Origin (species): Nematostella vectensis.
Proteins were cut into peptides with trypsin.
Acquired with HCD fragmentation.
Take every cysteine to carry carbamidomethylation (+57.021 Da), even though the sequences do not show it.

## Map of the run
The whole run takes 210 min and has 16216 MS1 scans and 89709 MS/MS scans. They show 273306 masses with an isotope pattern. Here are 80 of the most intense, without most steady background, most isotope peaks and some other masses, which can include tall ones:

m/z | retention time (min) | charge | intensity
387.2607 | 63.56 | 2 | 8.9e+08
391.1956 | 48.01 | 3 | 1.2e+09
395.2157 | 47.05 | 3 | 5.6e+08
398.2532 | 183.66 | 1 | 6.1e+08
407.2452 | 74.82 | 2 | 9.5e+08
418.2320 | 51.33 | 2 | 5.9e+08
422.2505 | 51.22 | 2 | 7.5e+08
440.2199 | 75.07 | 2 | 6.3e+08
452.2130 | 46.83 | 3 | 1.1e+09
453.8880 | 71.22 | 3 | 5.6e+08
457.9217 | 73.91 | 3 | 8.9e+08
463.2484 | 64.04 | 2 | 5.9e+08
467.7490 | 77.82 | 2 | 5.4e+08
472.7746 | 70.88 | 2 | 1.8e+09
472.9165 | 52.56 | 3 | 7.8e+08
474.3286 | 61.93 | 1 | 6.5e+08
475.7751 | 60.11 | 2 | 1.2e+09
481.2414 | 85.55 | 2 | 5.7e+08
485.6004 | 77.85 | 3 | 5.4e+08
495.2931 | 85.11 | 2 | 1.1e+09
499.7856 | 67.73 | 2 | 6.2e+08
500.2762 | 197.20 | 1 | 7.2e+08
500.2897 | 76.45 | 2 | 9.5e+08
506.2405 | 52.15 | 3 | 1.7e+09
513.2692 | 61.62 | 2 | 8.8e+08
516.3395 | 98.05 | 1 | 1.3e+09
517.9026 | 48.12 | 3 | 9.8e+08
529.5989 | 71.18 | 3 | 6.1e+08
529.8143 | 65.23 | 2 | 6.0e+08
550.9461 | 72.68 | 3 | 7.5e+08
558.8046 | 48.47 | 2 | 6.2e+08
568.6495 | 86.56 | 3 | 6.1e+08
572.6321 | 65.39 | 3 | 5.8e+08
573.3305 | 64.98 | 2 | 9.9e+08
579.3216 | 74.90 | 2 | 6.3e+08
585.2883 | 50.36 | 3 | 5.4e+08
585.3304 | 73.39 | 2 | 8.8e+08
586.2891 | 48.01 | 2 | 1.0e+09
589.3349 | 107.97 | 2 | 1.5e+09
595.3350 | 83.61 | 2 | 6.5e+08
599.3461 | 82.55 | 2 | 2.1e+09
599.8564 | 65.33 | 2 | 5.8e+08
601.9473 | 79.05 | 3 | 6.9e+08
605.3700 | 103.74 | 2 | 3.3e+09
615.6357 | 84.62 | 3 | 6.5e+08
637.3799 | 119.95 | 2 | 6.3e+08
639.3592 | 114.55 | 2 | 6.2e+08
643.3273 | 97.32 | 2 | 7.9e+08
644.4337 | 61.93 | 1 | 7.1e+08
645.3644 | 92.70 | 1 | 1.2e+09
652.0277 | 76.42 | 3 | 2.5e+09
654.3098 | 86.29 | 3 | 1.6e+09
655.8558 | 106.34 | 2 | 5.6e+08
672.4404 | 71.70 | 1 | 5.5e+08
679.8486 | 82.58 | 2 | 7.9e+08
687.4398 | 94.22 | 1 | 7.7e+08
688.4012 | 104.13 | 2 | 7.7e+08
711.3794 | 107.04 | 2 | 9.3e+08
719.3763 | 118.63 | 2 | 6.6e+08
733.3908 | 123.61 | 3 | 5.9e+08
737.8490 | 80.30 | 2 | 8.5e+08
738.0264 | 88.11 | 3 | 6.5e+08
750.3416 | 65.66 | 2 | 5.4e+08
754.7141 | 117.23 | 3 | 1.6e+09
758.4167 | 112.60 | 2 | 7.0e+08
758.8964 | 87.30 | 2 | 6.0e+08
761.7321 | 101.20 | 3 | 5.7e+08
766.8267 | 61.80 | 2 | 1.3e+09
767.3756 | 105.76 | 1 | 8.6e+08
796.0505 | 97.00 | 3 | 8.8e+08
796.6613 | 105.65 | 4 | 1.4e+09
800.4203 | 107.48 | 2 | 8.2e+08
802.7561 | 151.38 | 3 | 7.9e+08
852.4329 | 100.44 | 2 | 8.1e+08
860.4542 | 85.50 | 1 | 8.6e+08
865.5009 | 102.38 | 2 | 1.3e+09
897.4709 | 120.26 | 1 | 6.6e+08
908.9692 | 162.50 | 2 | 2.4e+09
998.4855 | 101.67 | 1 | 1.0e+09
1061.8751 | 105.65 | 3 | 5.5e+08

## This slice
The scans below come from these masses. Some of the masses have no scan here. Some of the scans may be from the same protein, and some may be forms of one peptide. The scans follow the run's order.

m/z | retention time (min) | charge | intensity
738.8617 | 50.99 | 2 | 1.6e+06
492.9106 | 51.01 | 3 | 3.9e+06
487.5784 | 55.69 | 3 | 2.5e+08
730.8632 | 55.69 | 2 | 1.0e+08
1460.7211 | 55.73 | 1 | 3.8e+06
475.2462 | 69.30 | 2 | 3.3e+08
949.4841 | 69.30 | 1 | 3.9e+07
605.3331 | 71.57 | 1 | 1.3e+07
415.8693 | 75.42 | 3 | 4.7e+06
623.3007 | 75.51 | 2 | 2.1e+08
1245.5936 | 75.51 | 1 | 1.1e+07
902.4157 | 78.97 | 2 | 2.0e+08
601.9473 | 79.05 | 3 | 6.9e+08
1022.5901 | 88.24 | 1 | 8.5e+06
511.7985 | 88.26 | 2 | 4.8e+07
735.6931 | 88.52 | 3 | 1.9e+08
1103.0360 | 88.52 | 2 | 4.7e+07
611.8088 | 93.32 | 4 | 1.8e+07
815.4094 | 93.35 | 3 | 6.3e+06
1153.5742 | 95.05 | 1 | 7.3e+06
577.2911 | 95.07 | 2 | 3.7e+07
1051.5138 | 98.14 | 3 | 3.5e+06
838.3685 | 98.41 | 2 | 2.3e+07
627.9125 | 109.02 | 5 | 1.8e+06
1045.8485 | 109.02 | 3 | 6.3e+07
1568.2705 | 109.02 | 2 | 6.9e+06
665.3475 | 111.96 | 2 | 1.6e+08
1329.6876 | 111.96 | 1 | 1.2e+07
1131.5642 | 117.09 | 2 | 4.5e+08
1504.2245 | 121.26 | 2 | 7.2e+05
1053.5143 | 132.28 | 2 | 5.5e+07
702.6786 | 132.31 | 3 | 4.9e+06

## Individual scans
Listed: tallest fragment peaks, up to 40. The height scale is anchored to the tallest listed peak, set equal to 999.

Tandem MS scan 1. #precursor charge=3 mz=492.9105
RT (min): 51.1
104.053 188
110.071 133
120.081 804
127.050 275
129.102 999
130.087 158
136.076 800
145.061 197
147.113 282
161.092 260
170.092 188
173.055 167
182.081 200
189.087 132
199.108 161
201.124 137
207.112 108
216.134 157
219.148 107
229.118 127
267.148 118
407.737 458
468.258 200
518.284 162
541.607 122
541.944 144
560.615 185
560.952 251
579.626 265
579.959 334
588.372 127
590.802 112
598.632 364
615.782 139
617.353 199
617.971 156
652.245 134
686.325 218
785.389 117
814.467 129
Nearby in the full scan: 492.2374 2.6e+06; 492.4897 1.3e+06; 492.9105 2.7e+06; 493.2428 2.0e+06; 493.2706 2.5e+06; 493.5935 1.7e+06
Peptide: TSQEVFVM[+15.9949]APHSK - 90%
Peak identities:
104.05 → imm. M
110.07 → imm. H
120.08 → imm. F
129.10 → y1-H2O+
130.09 → y1-NH3+
147.11 → y1+
161.09 → a2+
189.09 → b2+
216.13 → y2-H2O+
468.26 → y4+
686.33 → y6+
785.39 → y7+

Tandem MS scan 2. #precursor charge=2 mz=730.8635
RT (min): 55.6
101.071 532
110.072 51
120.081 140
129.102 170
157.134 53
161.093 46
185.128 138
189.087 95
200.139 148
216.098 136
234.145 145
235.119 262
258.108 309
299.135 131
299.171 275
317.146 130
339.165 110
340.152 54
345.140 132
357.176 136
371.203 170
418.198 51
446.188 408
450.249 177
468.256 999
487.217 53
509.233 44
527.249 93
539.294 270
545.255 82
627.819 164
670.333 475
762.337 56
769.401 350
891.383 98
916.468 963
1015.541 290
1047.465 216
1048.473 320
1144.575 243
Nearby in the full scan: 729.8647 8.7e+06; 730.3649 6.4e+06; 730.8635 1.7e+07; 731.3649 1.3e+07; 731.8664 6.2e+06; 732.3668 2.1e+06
Compared with scan 1, the neutral mass is about 16.00 Da lighter. The peaks in common include scan 1's b2+ and y4+. Shifted by that mass: that scan's y6+ to 670.33, y7+ to 769.40.
Peptide: TSQEVFVMAPHSK - 99%
Peak identities:
101.07 → imm. Q
110.07 → imm. H
120.08 → imm. F
129.10 → y1-H2O+
161.09 → a2+
189.09 → b2+
216.10 → internal SQ
234.15 → y2+
235.12 → internal PH
258.11 → internal QE
299.14 → b3-H2O+
317.15 → b3+
339.17 → internal QEV-H2O
345.14 → internal SQE
357.18 → internal QEV
371.20 → y3+
446.19 → b4+
450.25 → y4-H2O+
468.26 → y4+
527.25 → b5-H2O+
539.29 → y5+
545.26 → b5+
627.82 → y11-H2O++
670.33 → y6+
769.40 → y7+
916.47 → y8+
1015.54 → y9+
1144.58 → y10+

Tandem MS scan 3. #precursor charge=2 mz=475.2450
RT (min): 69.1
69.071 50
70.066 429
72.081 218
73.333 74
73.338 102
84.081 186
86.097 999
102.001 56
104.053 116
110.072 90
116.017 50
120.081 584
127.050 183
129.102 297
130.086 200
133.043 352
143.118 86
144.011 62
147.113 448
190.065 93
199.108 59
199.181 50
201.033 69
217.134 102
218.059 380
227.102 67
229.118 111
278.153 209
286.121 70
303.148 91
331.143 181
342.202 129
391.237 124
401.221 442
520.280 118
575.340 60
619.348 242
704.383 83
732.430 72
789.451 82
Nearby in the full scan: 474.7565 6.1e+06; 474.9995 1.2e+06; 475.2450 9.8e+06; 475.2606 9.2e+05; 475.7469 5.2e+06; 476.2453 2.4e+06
Peptide: CGIVEIMK - 99%
Peak identities:
72.08 → imm. V
84.08 → imm. K-NH3
86.10 → imm. L/I
104.05 → imm. M
129.10 → y1-H2O+
130.09 → y1-NH3+
133.04 → a1+
147.11 → y1+
190.07 → a2+
218.06 → b2+
229.12 → internal VE
278.15 → y2+
303.15 → a3+
331.14 → b3+
342.20 → internal IVE
391.24 → y3+
520.28 → y4+
619.35 → y5+
732.43 → y6+
789.45 → y7+

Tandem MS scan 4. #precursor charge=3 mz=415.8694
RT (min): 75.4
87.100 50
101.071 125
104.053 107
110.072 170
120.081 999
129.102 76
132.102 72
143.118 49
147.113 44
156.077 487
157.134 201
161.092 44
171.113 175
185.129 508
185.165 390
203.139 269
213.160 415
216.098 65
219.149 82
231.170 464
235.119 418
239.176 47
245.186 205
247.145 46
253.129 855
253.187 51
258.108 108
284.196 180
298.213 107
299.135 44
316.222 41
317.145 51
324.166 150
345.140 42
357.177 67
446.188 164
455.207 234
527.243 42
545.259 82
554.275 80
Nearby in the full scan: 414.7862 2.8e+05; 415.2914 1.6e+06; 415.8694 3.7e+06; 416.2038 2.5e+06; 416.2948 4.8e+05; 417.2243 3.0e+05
Compared with scan 2, this peptide measures about 215.13 Da lighter. Recurring here: that scan's b3+, b4+ and b5+. Moved by the same mass: that scan's y3+ to 156.08 (y1+ here), y4+ to 253.13 (y2+ here), y5+ to 324.17 (y3+ here), y6+ to 455.21 (y4+ here), y7+ to 554.28 (y5+ here).
Peptide: TSQEVFVMAPH - 99%
Peak identities:
101.07 → imm. Q
104.05 → imm. M
110.07 → imm. H
120.08 → imm. F
156.08 → y1+
161.09 → a2+
216.10 → internal SQ
219.15 → internal VF-CO
235.12 → y2-H2O+
247.15 → internal VF
253.13 → y2+
258.11 → internal QE
299.14 → b3-H2O+
317.15 → b3+
324.17 → y3+
345.14 → internal SQE
357.18 → internal QEV
446.19 → b4+
455.21 → y4+
527.24 → b5-H2O+
545.26 → b5+
554.28 → y5+

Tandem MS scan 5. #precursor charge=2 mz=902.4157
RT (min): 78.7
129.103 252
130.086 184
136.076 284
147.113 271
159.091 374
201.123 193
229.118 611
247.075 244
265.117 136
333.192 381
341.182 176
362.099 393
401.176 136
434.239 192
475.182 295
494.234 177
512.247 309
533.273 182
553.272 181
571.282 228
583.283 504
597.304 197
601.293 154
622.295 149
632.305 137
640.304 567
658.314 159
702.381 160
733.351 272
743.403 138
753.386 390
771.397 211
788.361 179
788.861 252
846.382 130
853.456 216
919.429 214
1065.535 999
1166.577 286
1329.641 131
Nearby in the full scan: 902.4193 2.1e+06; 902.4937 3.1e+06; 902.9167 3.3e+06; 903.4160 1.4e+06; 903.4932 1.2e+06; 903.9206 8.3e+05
Peptide: IDMDYTPDKQYTWK - 99%
Peak identities:
129.10 → y1-H2O+
130.09 → y1-NH3+
136.08 → imm. Y
147.11 → y1+
159.09 → imm. W
201.12 → a2+
229.12 → b2+
247.08 → internal DM
265.12 → internal YT
333.19 → y2+
341.18 → internal PDK
362.10 → internal DMD
434.24 → y3+
475.18 → b4+
533.27 → y8++
597.30 → y4+
632.31 → internal PDKQY
733.35 → internal PDKQYT
788.36 → y12++
788.86 → y12++ isotope
853.46 → y6+
1065.54 → y8+
1166.58 → y9+
1329.64 → y10+

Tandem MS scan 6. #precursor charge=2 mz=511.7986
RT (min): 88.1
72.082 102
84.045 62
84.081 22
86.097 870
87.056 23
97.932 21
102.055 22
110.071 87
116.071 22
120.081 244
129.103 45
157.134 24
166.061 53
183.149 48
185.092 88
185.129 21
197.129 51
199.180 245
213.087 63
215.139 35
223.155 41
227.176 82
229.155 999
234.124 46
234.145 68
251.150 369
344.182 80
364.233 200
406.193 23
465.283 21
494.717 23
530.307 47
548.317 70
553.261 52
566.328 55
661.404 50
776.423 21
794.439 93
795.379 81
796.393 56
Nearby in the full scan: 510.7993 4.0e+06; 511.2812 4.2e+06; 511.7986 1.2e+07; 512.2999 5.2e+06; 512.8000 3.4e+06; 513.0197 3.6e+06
Peptide: LHLTTIDPI - 99%
Peak identities:
86.10 → imm. L/I
110.07 → imm. H
185.09 → internal DP-CO
197.13 → internal LT-H2O
213.09 → internal DP
215.14 → internal LT
223.16 → a2+
229.16 → y2+
251.15 → b2+
344.18 → y3+
364.23 → b3+
465.28 → b4+
548.32 → b5-H2O+
566.33 → b5+
661.40 → b6-H2O+
776.42 → b7-H2O+
794.44 → b7+

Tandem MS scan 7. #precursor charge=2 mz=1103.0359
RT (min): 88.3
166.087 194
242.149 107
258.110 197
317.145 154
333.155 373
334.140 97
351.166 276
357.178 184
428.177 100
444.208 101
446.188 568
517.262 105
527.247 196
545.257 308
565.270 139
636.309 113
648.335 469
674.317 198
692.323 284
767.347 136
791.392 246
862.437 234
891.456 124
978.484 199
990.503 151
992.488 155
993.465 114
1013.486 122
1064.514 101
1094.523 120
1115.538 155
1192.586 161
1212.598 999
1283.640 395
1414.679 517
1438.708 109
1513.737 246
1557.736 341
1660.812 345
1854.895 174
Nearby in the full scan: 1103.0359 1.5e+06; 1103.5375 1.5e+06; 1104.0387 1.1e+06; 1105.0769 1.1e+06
Against scan 2, this peptide measures about 744.34 Da heavier. Recurring here: that scan's b3+, b4+ and b5+. Moved by the same mass: that scan's y2+ to 978.48 (y9+ here), y3+ to 1115.54 (y10+ here), y4+ to 1212.60 (y11+ here), y5+ to 1283.64 (y12+ here), y6+ to 1414.68 (y13+ here).
Peptide: TSQEVFVMAPHSKDPSIQGF - 99%
Peak identities:
166.09 → y1+
242.15 → internal IQ
258.11 → internal QE
317.15 → b3+
333.16 → y3-H2O+
334.14 → y3-NH3+
351.17 → y3+
357.18 → internal QEV
428.18 → b4-H2O+
444.21 → internal SQEV
446.19 → b4+
517.26 → a5+
527.25 → b5-H2O+
545.26 → b5+
565.27 → internal PHSKD
648.34 → y6+
674.32 → b6-H2O+
692.32 → b6+
791.39 → b7+
891.46 → y8+
978.48 → y9+
993.47 → b9+
1094.52 → p-NH3++
1115.54 → y10+
1212.60 → y11+
1283.64 → y12+
1414.68 → y13+
1513.74 → y14+
1557.74 → b14+
1660.81 → y15+
1854.90 → b17+

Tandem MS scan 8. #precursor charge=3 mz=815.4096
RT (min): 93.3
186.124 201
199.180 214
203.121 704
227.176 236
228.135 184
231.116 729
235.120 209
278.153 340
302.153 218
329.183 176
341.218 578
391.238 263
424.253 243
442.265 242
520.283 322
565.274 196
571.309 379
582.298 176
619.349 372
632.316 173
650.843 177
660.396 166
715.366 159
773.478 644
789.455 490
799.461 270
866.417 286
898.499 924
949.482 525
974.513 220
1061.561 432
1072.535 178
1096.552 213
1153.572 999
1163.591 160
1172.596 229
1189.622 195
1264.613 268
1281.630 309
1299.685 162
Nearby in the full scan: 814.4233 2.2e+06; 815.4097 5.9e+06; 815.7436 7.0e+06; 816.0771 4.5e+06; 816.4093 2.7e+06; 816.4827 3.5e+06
Compared with scan 3, this peptide measures about 1494.73 Da heavier. Recurring here: that scan's y2+, y3+, y4+, y5+ and y7+.
Peptide: VMAPHSKDPSIQGFCGIVEIMK - 99%
Peak identities:
203.12 → a2+
231.12 → b2+
235.12 → internal PH
278.15 → y2+
302.15 → b3+
329.18 → internal SIQ
391.24 → y3+
520.28 → y4+
565.27 → internal PHSKD
582.30 → b11++
619.35 → y5+
632.32 → y11-H2O++
789.46 → y7+
866.42 → b8+
949.48 → y8+
1096.55 → y9+
1153.57 → y10+
1163.59 → b11+
1264.61 → y11-NH3+
1281.63 → y11+

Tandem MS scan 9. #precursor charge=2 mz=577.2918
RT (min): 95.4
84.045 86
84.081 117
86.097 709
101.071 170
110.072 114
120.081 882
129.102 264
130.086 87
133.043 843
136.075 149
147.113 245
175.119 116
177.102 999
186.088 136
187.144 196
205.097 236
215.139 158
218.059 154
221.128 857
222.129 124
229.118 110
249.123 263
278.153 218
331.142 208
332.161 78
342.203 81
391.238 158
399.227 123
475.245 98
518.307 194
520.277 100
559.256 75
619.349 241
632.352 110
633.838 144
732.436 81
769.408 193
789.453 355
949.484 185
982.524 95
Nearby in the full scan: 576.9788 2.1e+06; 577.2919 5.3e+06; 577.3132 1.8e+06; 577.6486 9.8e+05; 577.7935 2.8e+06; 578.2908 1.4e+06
Compared with scan 3, this peptide measures about 204.09 Da heavier. Shared peaks include scan 3's y1+, y2+, y3+, y4+, y5+, y6+ and y7+.
Peptide: GFCGIVEIMK - 99%
Peak identities:
84.05 → imm. E-H2O
84.08 → imm. K-NH3
86.10 → imm. L/I
120.08 → imm. F
129.10 → y1-H2O+
130.09 → y1-NH3+
133.04 → imm. C(cam)
147.11 → y1+
177.10 → a2+
205.10 → b2+
218.06 → internal CG
229.12 → internal VE
278.15 → y2+
331.14 → internal CGI
342.20 → internal IVE
391.24 → y3+
399.23 → internal GIVE
475.25 → y8++
520.28 → y4+
619.35 → y5+
732.44 → y6+
789.45 → y7+
949.48 → y8+

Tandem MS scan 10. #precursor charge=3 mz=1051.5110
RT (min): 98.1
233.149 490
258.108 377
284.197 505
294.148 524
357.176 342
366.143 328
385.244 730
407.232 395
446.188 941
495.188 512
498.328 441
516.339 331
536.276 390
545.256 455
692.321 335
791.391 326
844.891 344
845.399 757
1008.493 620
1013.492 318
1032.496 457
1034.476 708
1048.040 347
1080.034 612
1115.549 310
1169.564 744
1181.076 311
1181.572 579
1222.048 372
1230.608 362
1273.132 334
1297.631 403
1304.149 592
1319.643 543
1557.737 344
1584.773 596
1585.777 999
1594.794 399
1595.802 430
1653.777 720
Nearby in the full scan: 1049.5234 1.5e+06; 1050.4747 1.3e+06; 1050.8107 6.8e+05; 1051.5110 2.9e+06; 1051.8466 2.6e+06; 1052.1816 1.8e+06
Peptide: TSQEVFVMAPHSKDPSIQGFCGIVEIM[+15.9949]K at M+1 - 90%
Peak identities:
294.15 → y2+
357.18 → internal QEV
407.23 → y3+
446.19 → b4+
536.28 → y4+
545.26 → b5+
692.32 → b6+
791.39 → b7+
1048.04 → y19-CH4SO++
1080.03 → y19++
1115.55 → y20++
1169.56 → y10+
1181.08 → y21++
1181.57 → y21++ isotope
1230.61 → y22++
1297.63 → y11+
1304.15 → y23++
1557.74 → b14+
1594.79 → y14+
1595.80 → y14+ isotope

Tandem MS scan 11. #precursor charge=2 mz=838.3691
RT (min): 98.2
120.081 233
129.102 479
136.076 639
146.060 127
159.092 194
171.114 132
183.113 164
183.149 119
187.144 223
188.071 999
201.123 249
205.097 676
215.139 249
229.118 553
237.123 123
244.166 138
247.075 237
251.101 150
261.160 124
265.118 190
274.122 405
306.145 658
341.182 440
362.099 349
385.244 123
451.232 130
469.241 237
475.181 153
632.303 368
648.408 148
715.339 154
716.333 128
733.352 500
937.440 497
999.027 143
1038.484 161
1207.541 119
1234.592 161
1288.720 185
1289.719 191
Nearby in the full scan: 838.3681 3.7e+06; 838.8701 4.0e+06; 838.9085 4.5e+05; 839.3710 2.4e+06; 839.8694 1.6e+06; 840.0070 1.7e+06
Relative to scan 5, the neutral mass is about 128.09 Da lighter. The peaks in common include scan 5's b2+ and b4+. Moved by the same mass: scan 5's y2+ to 205.10 (y1+ here), y3+ to 306.15 (y2+ here), y8+ to 937.44 (y7+ here), y9+ to 1038.48 (y8+ here).
Peptide: IDMDYTPDKQYTW - 99%
Peak identities:
136.08 → imm. Y
159.09 → imm. W
201.12 → a2+
205.10 → y1+
229.12 → b2+
306.15 → y2+
341.18 → internal PDK
362.10 → internal DMD
469.24 → internal PDKQ
475.18 → b4+
632.30 → internal PDKQY
733.35 → internal PDKQYT
937.44 → y7+
1038.48 → y8+

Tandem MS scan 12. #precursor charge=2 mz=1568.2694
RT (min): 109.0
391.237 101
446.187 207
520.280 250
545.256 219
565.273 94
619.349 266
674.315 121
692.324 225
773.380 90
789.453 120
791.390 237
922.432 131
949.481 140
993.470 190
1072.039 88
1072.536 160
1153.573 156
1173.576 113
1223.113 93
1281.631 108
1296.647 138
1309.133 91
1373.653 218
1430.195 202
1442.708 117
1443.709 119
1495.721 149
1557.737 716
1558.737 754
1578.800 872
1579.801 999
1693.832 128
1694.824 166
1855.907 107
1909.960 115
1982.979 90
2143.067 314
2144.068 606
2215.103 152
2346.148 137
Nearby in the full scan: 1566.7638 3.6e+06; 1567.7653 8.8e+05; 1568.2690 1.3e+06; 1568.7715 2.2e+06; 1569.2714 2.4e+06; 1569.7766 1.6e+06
Relative to scan 8, this peptide measures about 691.32 Da heavier. Shared peaks include that scan's y3+, y4+, y5+, y7+, y8+, y10+ and y11+. Shifted by that mass: that scan's b2+ to 922.43 (b8+ here), b3+ to 993.47 (b9+ here), b8+ to 1557.74 (b14+ here).
Peptide: TSQEVFVMAPHSKDPSIQGFCGIVEIMK - 99%
Peak identities:
391.24 → y3+
446.19 → b4+
520.28 → y4+
545.26 → b5+
565.27 → internal PHSKD
619.35 → y5+
674.32 → b6-H2O+
692.32 → b6+
773.38 → b7-H2O+
789.45 → y7+
791.39 → b7+
922.43 → b8+
949.48 → y8+
993.47 → b9+
1072.04 → y19++
1072.54 → y19++ isotope
1153.57 → y10+
1281.63 → y11+
1442.71 → b13+
1443.71 → b13+ isotope
1557.74 → b14+
1558.74 → b14+ isotope
1578.80 → y14+
1579.80 → y14+ isotope
1693.83 → y15+
1694.82 → y15+ isotope
1982.98 → b18+
2143.07 → y19+
2144.07 → y19+ isotope

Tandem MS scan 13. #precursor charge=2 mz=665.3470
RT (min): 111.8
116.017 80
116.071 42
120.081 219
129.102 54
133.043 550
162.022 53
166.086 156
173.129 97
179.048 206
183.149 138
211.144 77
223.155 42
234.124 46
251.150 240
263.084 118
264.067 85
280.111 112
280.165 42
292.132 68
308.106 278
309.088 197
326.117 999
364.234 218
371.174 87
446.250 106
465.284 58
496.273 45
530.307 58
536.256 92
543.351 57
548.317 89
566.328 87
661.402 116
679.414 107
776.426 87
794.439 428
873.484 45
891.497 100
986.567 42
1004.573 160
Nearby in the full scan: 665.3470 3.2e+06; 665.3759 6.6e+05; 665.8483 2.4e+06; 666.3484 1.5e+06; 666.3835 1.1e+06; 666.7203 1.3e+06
Against scan 6, the neutral mass is about 307.10 Da heavier. The peaks in common include scan 6's b2+, b3+, b4+, b5+ and b7+. Moved by the same mass: scan 6's y2+ to 536.26 (y4+ here).
Peptide: LHLTTIDPICF - 99%
Peak identities:
120.08 → imm. F
133.04 → imm. C(cam)
166.09 → y1+
183.15 → internal PI-CO
211.14 → internal PI
223.16 → a2+
251.15 → b2+
308.11 → y2-H2O+
326.12 → y2+
364.23 → b3+
371.17 → internal PIC
446.25 → b8++
465.28 → b4+
536.26 → y4+
548.32 → b5-H2O+
566.33 → b5+
661.40 → b6-H2O+
679.41 → b6+
776.43 → b7-H2O+
794.44 → b7+
873.48 → b8-H2O+
891.50 → b8+
986.57 → b9-H2O+
1004.57 → b9+

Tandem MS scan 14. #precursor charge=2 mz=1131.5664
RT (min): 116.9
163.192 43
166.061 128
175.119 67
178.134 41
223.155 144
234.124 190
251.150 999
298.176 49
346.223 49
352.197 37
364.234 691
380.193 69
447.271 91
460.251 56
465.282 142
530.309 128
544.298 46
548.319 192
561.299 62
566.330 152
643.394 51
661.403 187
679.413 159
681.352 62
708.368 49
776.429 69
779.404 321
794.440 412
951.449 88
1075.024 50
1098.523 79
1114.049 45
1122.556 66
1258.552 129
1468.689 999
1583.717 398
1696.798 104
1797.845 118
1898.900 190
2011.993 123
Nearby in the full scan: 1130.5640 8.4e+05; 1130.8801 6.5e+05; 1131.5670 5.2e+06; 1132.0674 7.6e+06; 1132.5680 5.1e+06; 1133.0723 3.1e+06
Relative to scan 13, the neutral mass is about 932.44 Da heavier. Shared peaks include that scan's b2+, b3+, b4+, b5+, b6+ and b7+. Moved by the same mass: scan 13's y1+ to 1098.52 (y10+ here), y2+ to 1258.55 (y11+ here), y4+ to 1468.69 (y13+ here).
Peptide: LHLTTIDPICFGDAFTGVER - 99%
Peak identities:
175.12 → y1+
223.16 → a2+
251.15 → b2+
346.22 → b3-H2O+
352.20 → internal HLT
364.23 → b3+
447.27 → b4-H2O+
460.25 → y4+
465.28 → b4+
548.32 → b5-H2O+
561.30 → y5+
566.33 → b5+
661.40 → b6-H2O+
679.41 → b6+
708.37 → y6+
776.43 → b7-H2O+
779.40 → y7+
794.44 → b7+
951.45 → y9+
1075.02 → y19++
1098.52 → y10+
1122.56 → p-H2O++
1258.55 → y11+
1468.69 → y13+
1583.72 → y14+
1696.80 → y15+
1797.85 → y16+
1898.90 → y17+
2011.99 → y18+

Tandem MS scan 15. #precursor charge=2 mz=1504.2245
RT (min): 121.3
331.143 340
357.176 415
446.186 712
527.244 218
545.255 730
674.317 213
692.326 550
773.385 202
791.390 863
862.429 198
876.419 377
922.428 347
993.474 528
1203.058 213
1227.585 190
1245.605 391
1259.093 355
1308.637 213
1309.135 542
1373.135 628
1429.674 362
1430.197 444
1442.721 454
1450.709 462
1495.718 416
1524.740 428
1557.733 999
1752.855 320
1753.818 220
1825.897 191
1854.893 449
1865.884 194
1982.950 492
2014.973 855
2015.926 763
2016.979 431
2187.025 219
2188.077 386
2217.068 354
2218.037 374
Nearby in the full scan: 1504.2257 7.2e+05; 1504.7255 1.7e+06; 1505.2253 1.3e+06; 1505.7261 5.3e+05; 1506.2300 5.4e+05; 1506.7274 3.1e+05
Compared with scan 12, this peptide measures about 128.09 Da lighter. Recurring here: that scan's b5+, b6+, b7+, b8+, b9+, b13+, b14+ and b18+. Moved by the same mass: that scan's y14+ to 1450.71 (y13+ here), y19+ to 2014.97 (y18+ here).
Peptide: TSQEVFVMAPHSKDPSIQGFCGIVEIM - 99%
Peak identities:
331.14 → internal CGI
357.18 → internal QEV
446.19 → b4+
527.24 → b5-H2O+
545.26 → b5+
674.32 → b6-H2O+
692.33 → b6+
773.39 → b7-H2O+
791.39 → b7+
922.43 → b8+
993.47 → b9+
1227.59 → b11+
1259.09 → b23++
1308.64 → b24++
1309.14 → b24++ isotope
1373.14 → b25++
1429.67 → b26++
1442.72 → b13+
1450.71 → y13+
1495.72 → p-NH3++
1557.73 → b14+
1854.89 → b17+
1982.95 → b18+
2014.97 → y18+
2187.03 → b20+
2217.07 → y20+

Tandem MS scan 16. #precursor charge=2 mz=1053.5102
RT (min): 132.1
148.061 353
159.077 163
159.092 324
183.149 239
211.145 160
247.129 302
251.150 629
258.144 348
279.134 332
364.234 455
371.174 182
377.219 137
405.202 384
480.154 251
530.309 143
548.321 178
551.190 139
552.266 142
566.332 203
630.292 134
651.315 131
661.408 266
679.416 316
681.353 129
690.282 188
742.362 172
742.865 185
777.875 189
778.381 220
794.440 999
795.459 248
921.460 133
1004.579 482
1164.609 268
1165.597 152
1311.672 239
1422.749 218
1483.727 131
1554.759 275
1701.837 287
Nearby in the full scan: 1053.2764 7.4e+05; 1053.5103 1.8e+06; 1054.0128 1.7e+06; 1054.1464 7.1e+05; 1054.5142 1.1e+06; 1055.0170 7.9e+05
Against scan 14, the neutral mass is about 156.11 Da lighter. Recurring here: that scan's b2+, b3+, b5+, b6+ and b7+. Moved by the same mass: scan 14's y6+ to 552.27 (y5+ here).
Peptide: LHLTTIDPICFGDAFTGVE - 99%
Peak identities:
148.06 → y1+
159.08 → internal TG
183.15 → internal PI-CO
211.15 → internal PI
247.13 → y2+
251.15 → b2+
258.14 → internal TGV
364.23 → b3+
371.17 → internal PIC
405.20 → y4+
480.15 → internal CFGD
548.32 → b5-H2O+
552.27 → y5+
566.33 → b5+
661.41 → b6-H2O+
679.42 → b6+
742.36 → b13++
742.87 → b13++ isotope
794.44 → b7+
1004.58 → b9+
1164.61 → b10+
1311.67 → b11+
1483.73 → b13+
1554.76 → b14+
1701.84 → b15+

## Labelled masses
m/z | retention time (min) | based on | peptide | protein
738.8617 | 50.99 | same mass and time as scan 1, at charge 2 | TSQEVFVM[+15.9949]APHSK | Vitellogenin (A7S177)
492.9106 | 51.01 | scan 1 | TSQEVFVM[+15.9949]APHSK | Vitellogenin (A7S177)
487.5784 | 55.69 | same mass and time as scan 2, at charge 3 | TSQEVFVMAPHSK | Vitellogenin (A7S177)
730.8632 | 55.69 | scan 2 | TSQEVFVMAPHSK | Vitellogenin (A7S177)
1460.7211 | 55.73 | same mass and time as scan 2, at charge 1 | TSQEVFVMAPHSK | Vitellogenin (A7S177)
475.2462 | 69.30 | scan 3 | CGIVEIMK | Vitellogenin (A7S177)
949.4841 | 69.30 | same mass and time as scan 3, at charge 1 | CGIVEIMK | Vitellogenin (A7S177)
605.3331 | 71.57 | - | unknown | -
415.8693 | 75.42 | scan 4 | TSQEVFVMAPH | Vitellogenin (A7S177)
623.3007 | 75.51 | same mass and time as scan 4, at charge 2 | TSQEVFVMAPH | Vitellogenin (A7S177)
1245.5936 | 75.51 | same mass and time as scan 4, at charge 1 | TSQEVFVMAPH | Vitellogenin (A7S177)
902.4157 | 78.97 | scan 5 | IDMDYTPDKQYTWK | Vitellogenin (A7S177)
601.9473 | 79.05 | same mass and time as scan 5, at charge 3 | IDMDYTPDKQYTWK | Vitellogenin (A7S177)
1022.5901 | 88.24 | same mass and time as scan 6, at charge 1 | LHLTTIDPI | Vitellogenin (A7S177)
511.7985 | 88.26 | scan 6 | LHLTTIDPI | Vitellogenin (A7S177)
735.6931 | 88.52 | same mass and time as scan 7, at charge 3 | TSQEVFVMAPHSKDPSIQGF | Vitellogenin (A7S177)
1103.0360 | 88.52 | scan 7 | TSQEVFVMAPHSKDPSIQGF | Vitellogenin (A7S177)
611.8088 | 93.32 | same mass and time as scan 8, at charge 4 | VMAPHSKDPSIQGFCGIVEIMK | Vitellogenin (A7S177)
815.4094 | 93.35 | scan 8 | VMAPHSKDPSIQGFCGIVEIMK | Vitellogenin (A7S177)
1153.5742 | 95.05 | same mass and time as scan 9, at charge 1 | GFCGIVEIMK | Vitellogenin (A7S177)
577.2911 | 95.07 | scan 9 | GFCGIVEIMK | Vitellogenin (A7S177)
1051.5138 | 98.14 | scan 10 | TSQEVFVMAPHSKDPSIQGFCGIVEIM[+15.9949]K at M+1 | Vitellogenin (A7S177)
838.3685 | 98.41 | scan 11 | IDMDYTPDKQYTW | Vitellogenin (A7S177)
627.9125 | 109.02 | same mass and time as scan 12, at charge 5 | TSQEVFVMAPHSKDPSIQGFCGIVEIMK | Vitellogenin (A7S177)
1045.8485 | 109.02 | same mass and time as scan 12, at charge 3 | TSQEVFVMAPHSKDPSIQGFCGIVEIMK | Vitellogenin (A7S177)
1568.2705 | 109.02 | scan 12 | TSQEVFVMAPHSKDPSIQGFCGIVEIMK | Vitellogenin (A7S177)
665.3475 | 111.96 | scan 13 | LHLTTIDPICF | Vitellogenin (A7S177)
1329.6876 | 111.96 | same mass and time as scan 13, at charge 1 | LHLTTIDPICF | Vitellogenin (A7S177)
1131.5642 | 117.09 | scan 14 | LHLTTIDPICFGDAFTGVER | Vitellogenin (A7S177)
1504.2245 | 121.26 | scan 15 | TSQEVFVMAPHSKDPSIQGFCGIVEIM | Vitellogenin (A7S177)
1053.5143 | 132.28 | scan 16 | LHLTTIDPICFGDAFTGVE | Vitellogenin (A7S177)
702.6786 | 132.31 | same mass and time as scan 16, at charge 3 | LHLTTIDPICFGDAFTGVE | Vitellogenin (A7S177)

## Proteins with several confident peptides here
- Scans 1, 2, 3, 4, 5, 6, 7, 8, 9, 10, 11, 12, 13, 14, 15 and 16: 14 peptides of Vitellogenin (NEMVEDRAFT_v1g205229, A7S177). These scans cover residues 995-1008, 1014-1041 and 1059-1078 of its 1488 residues.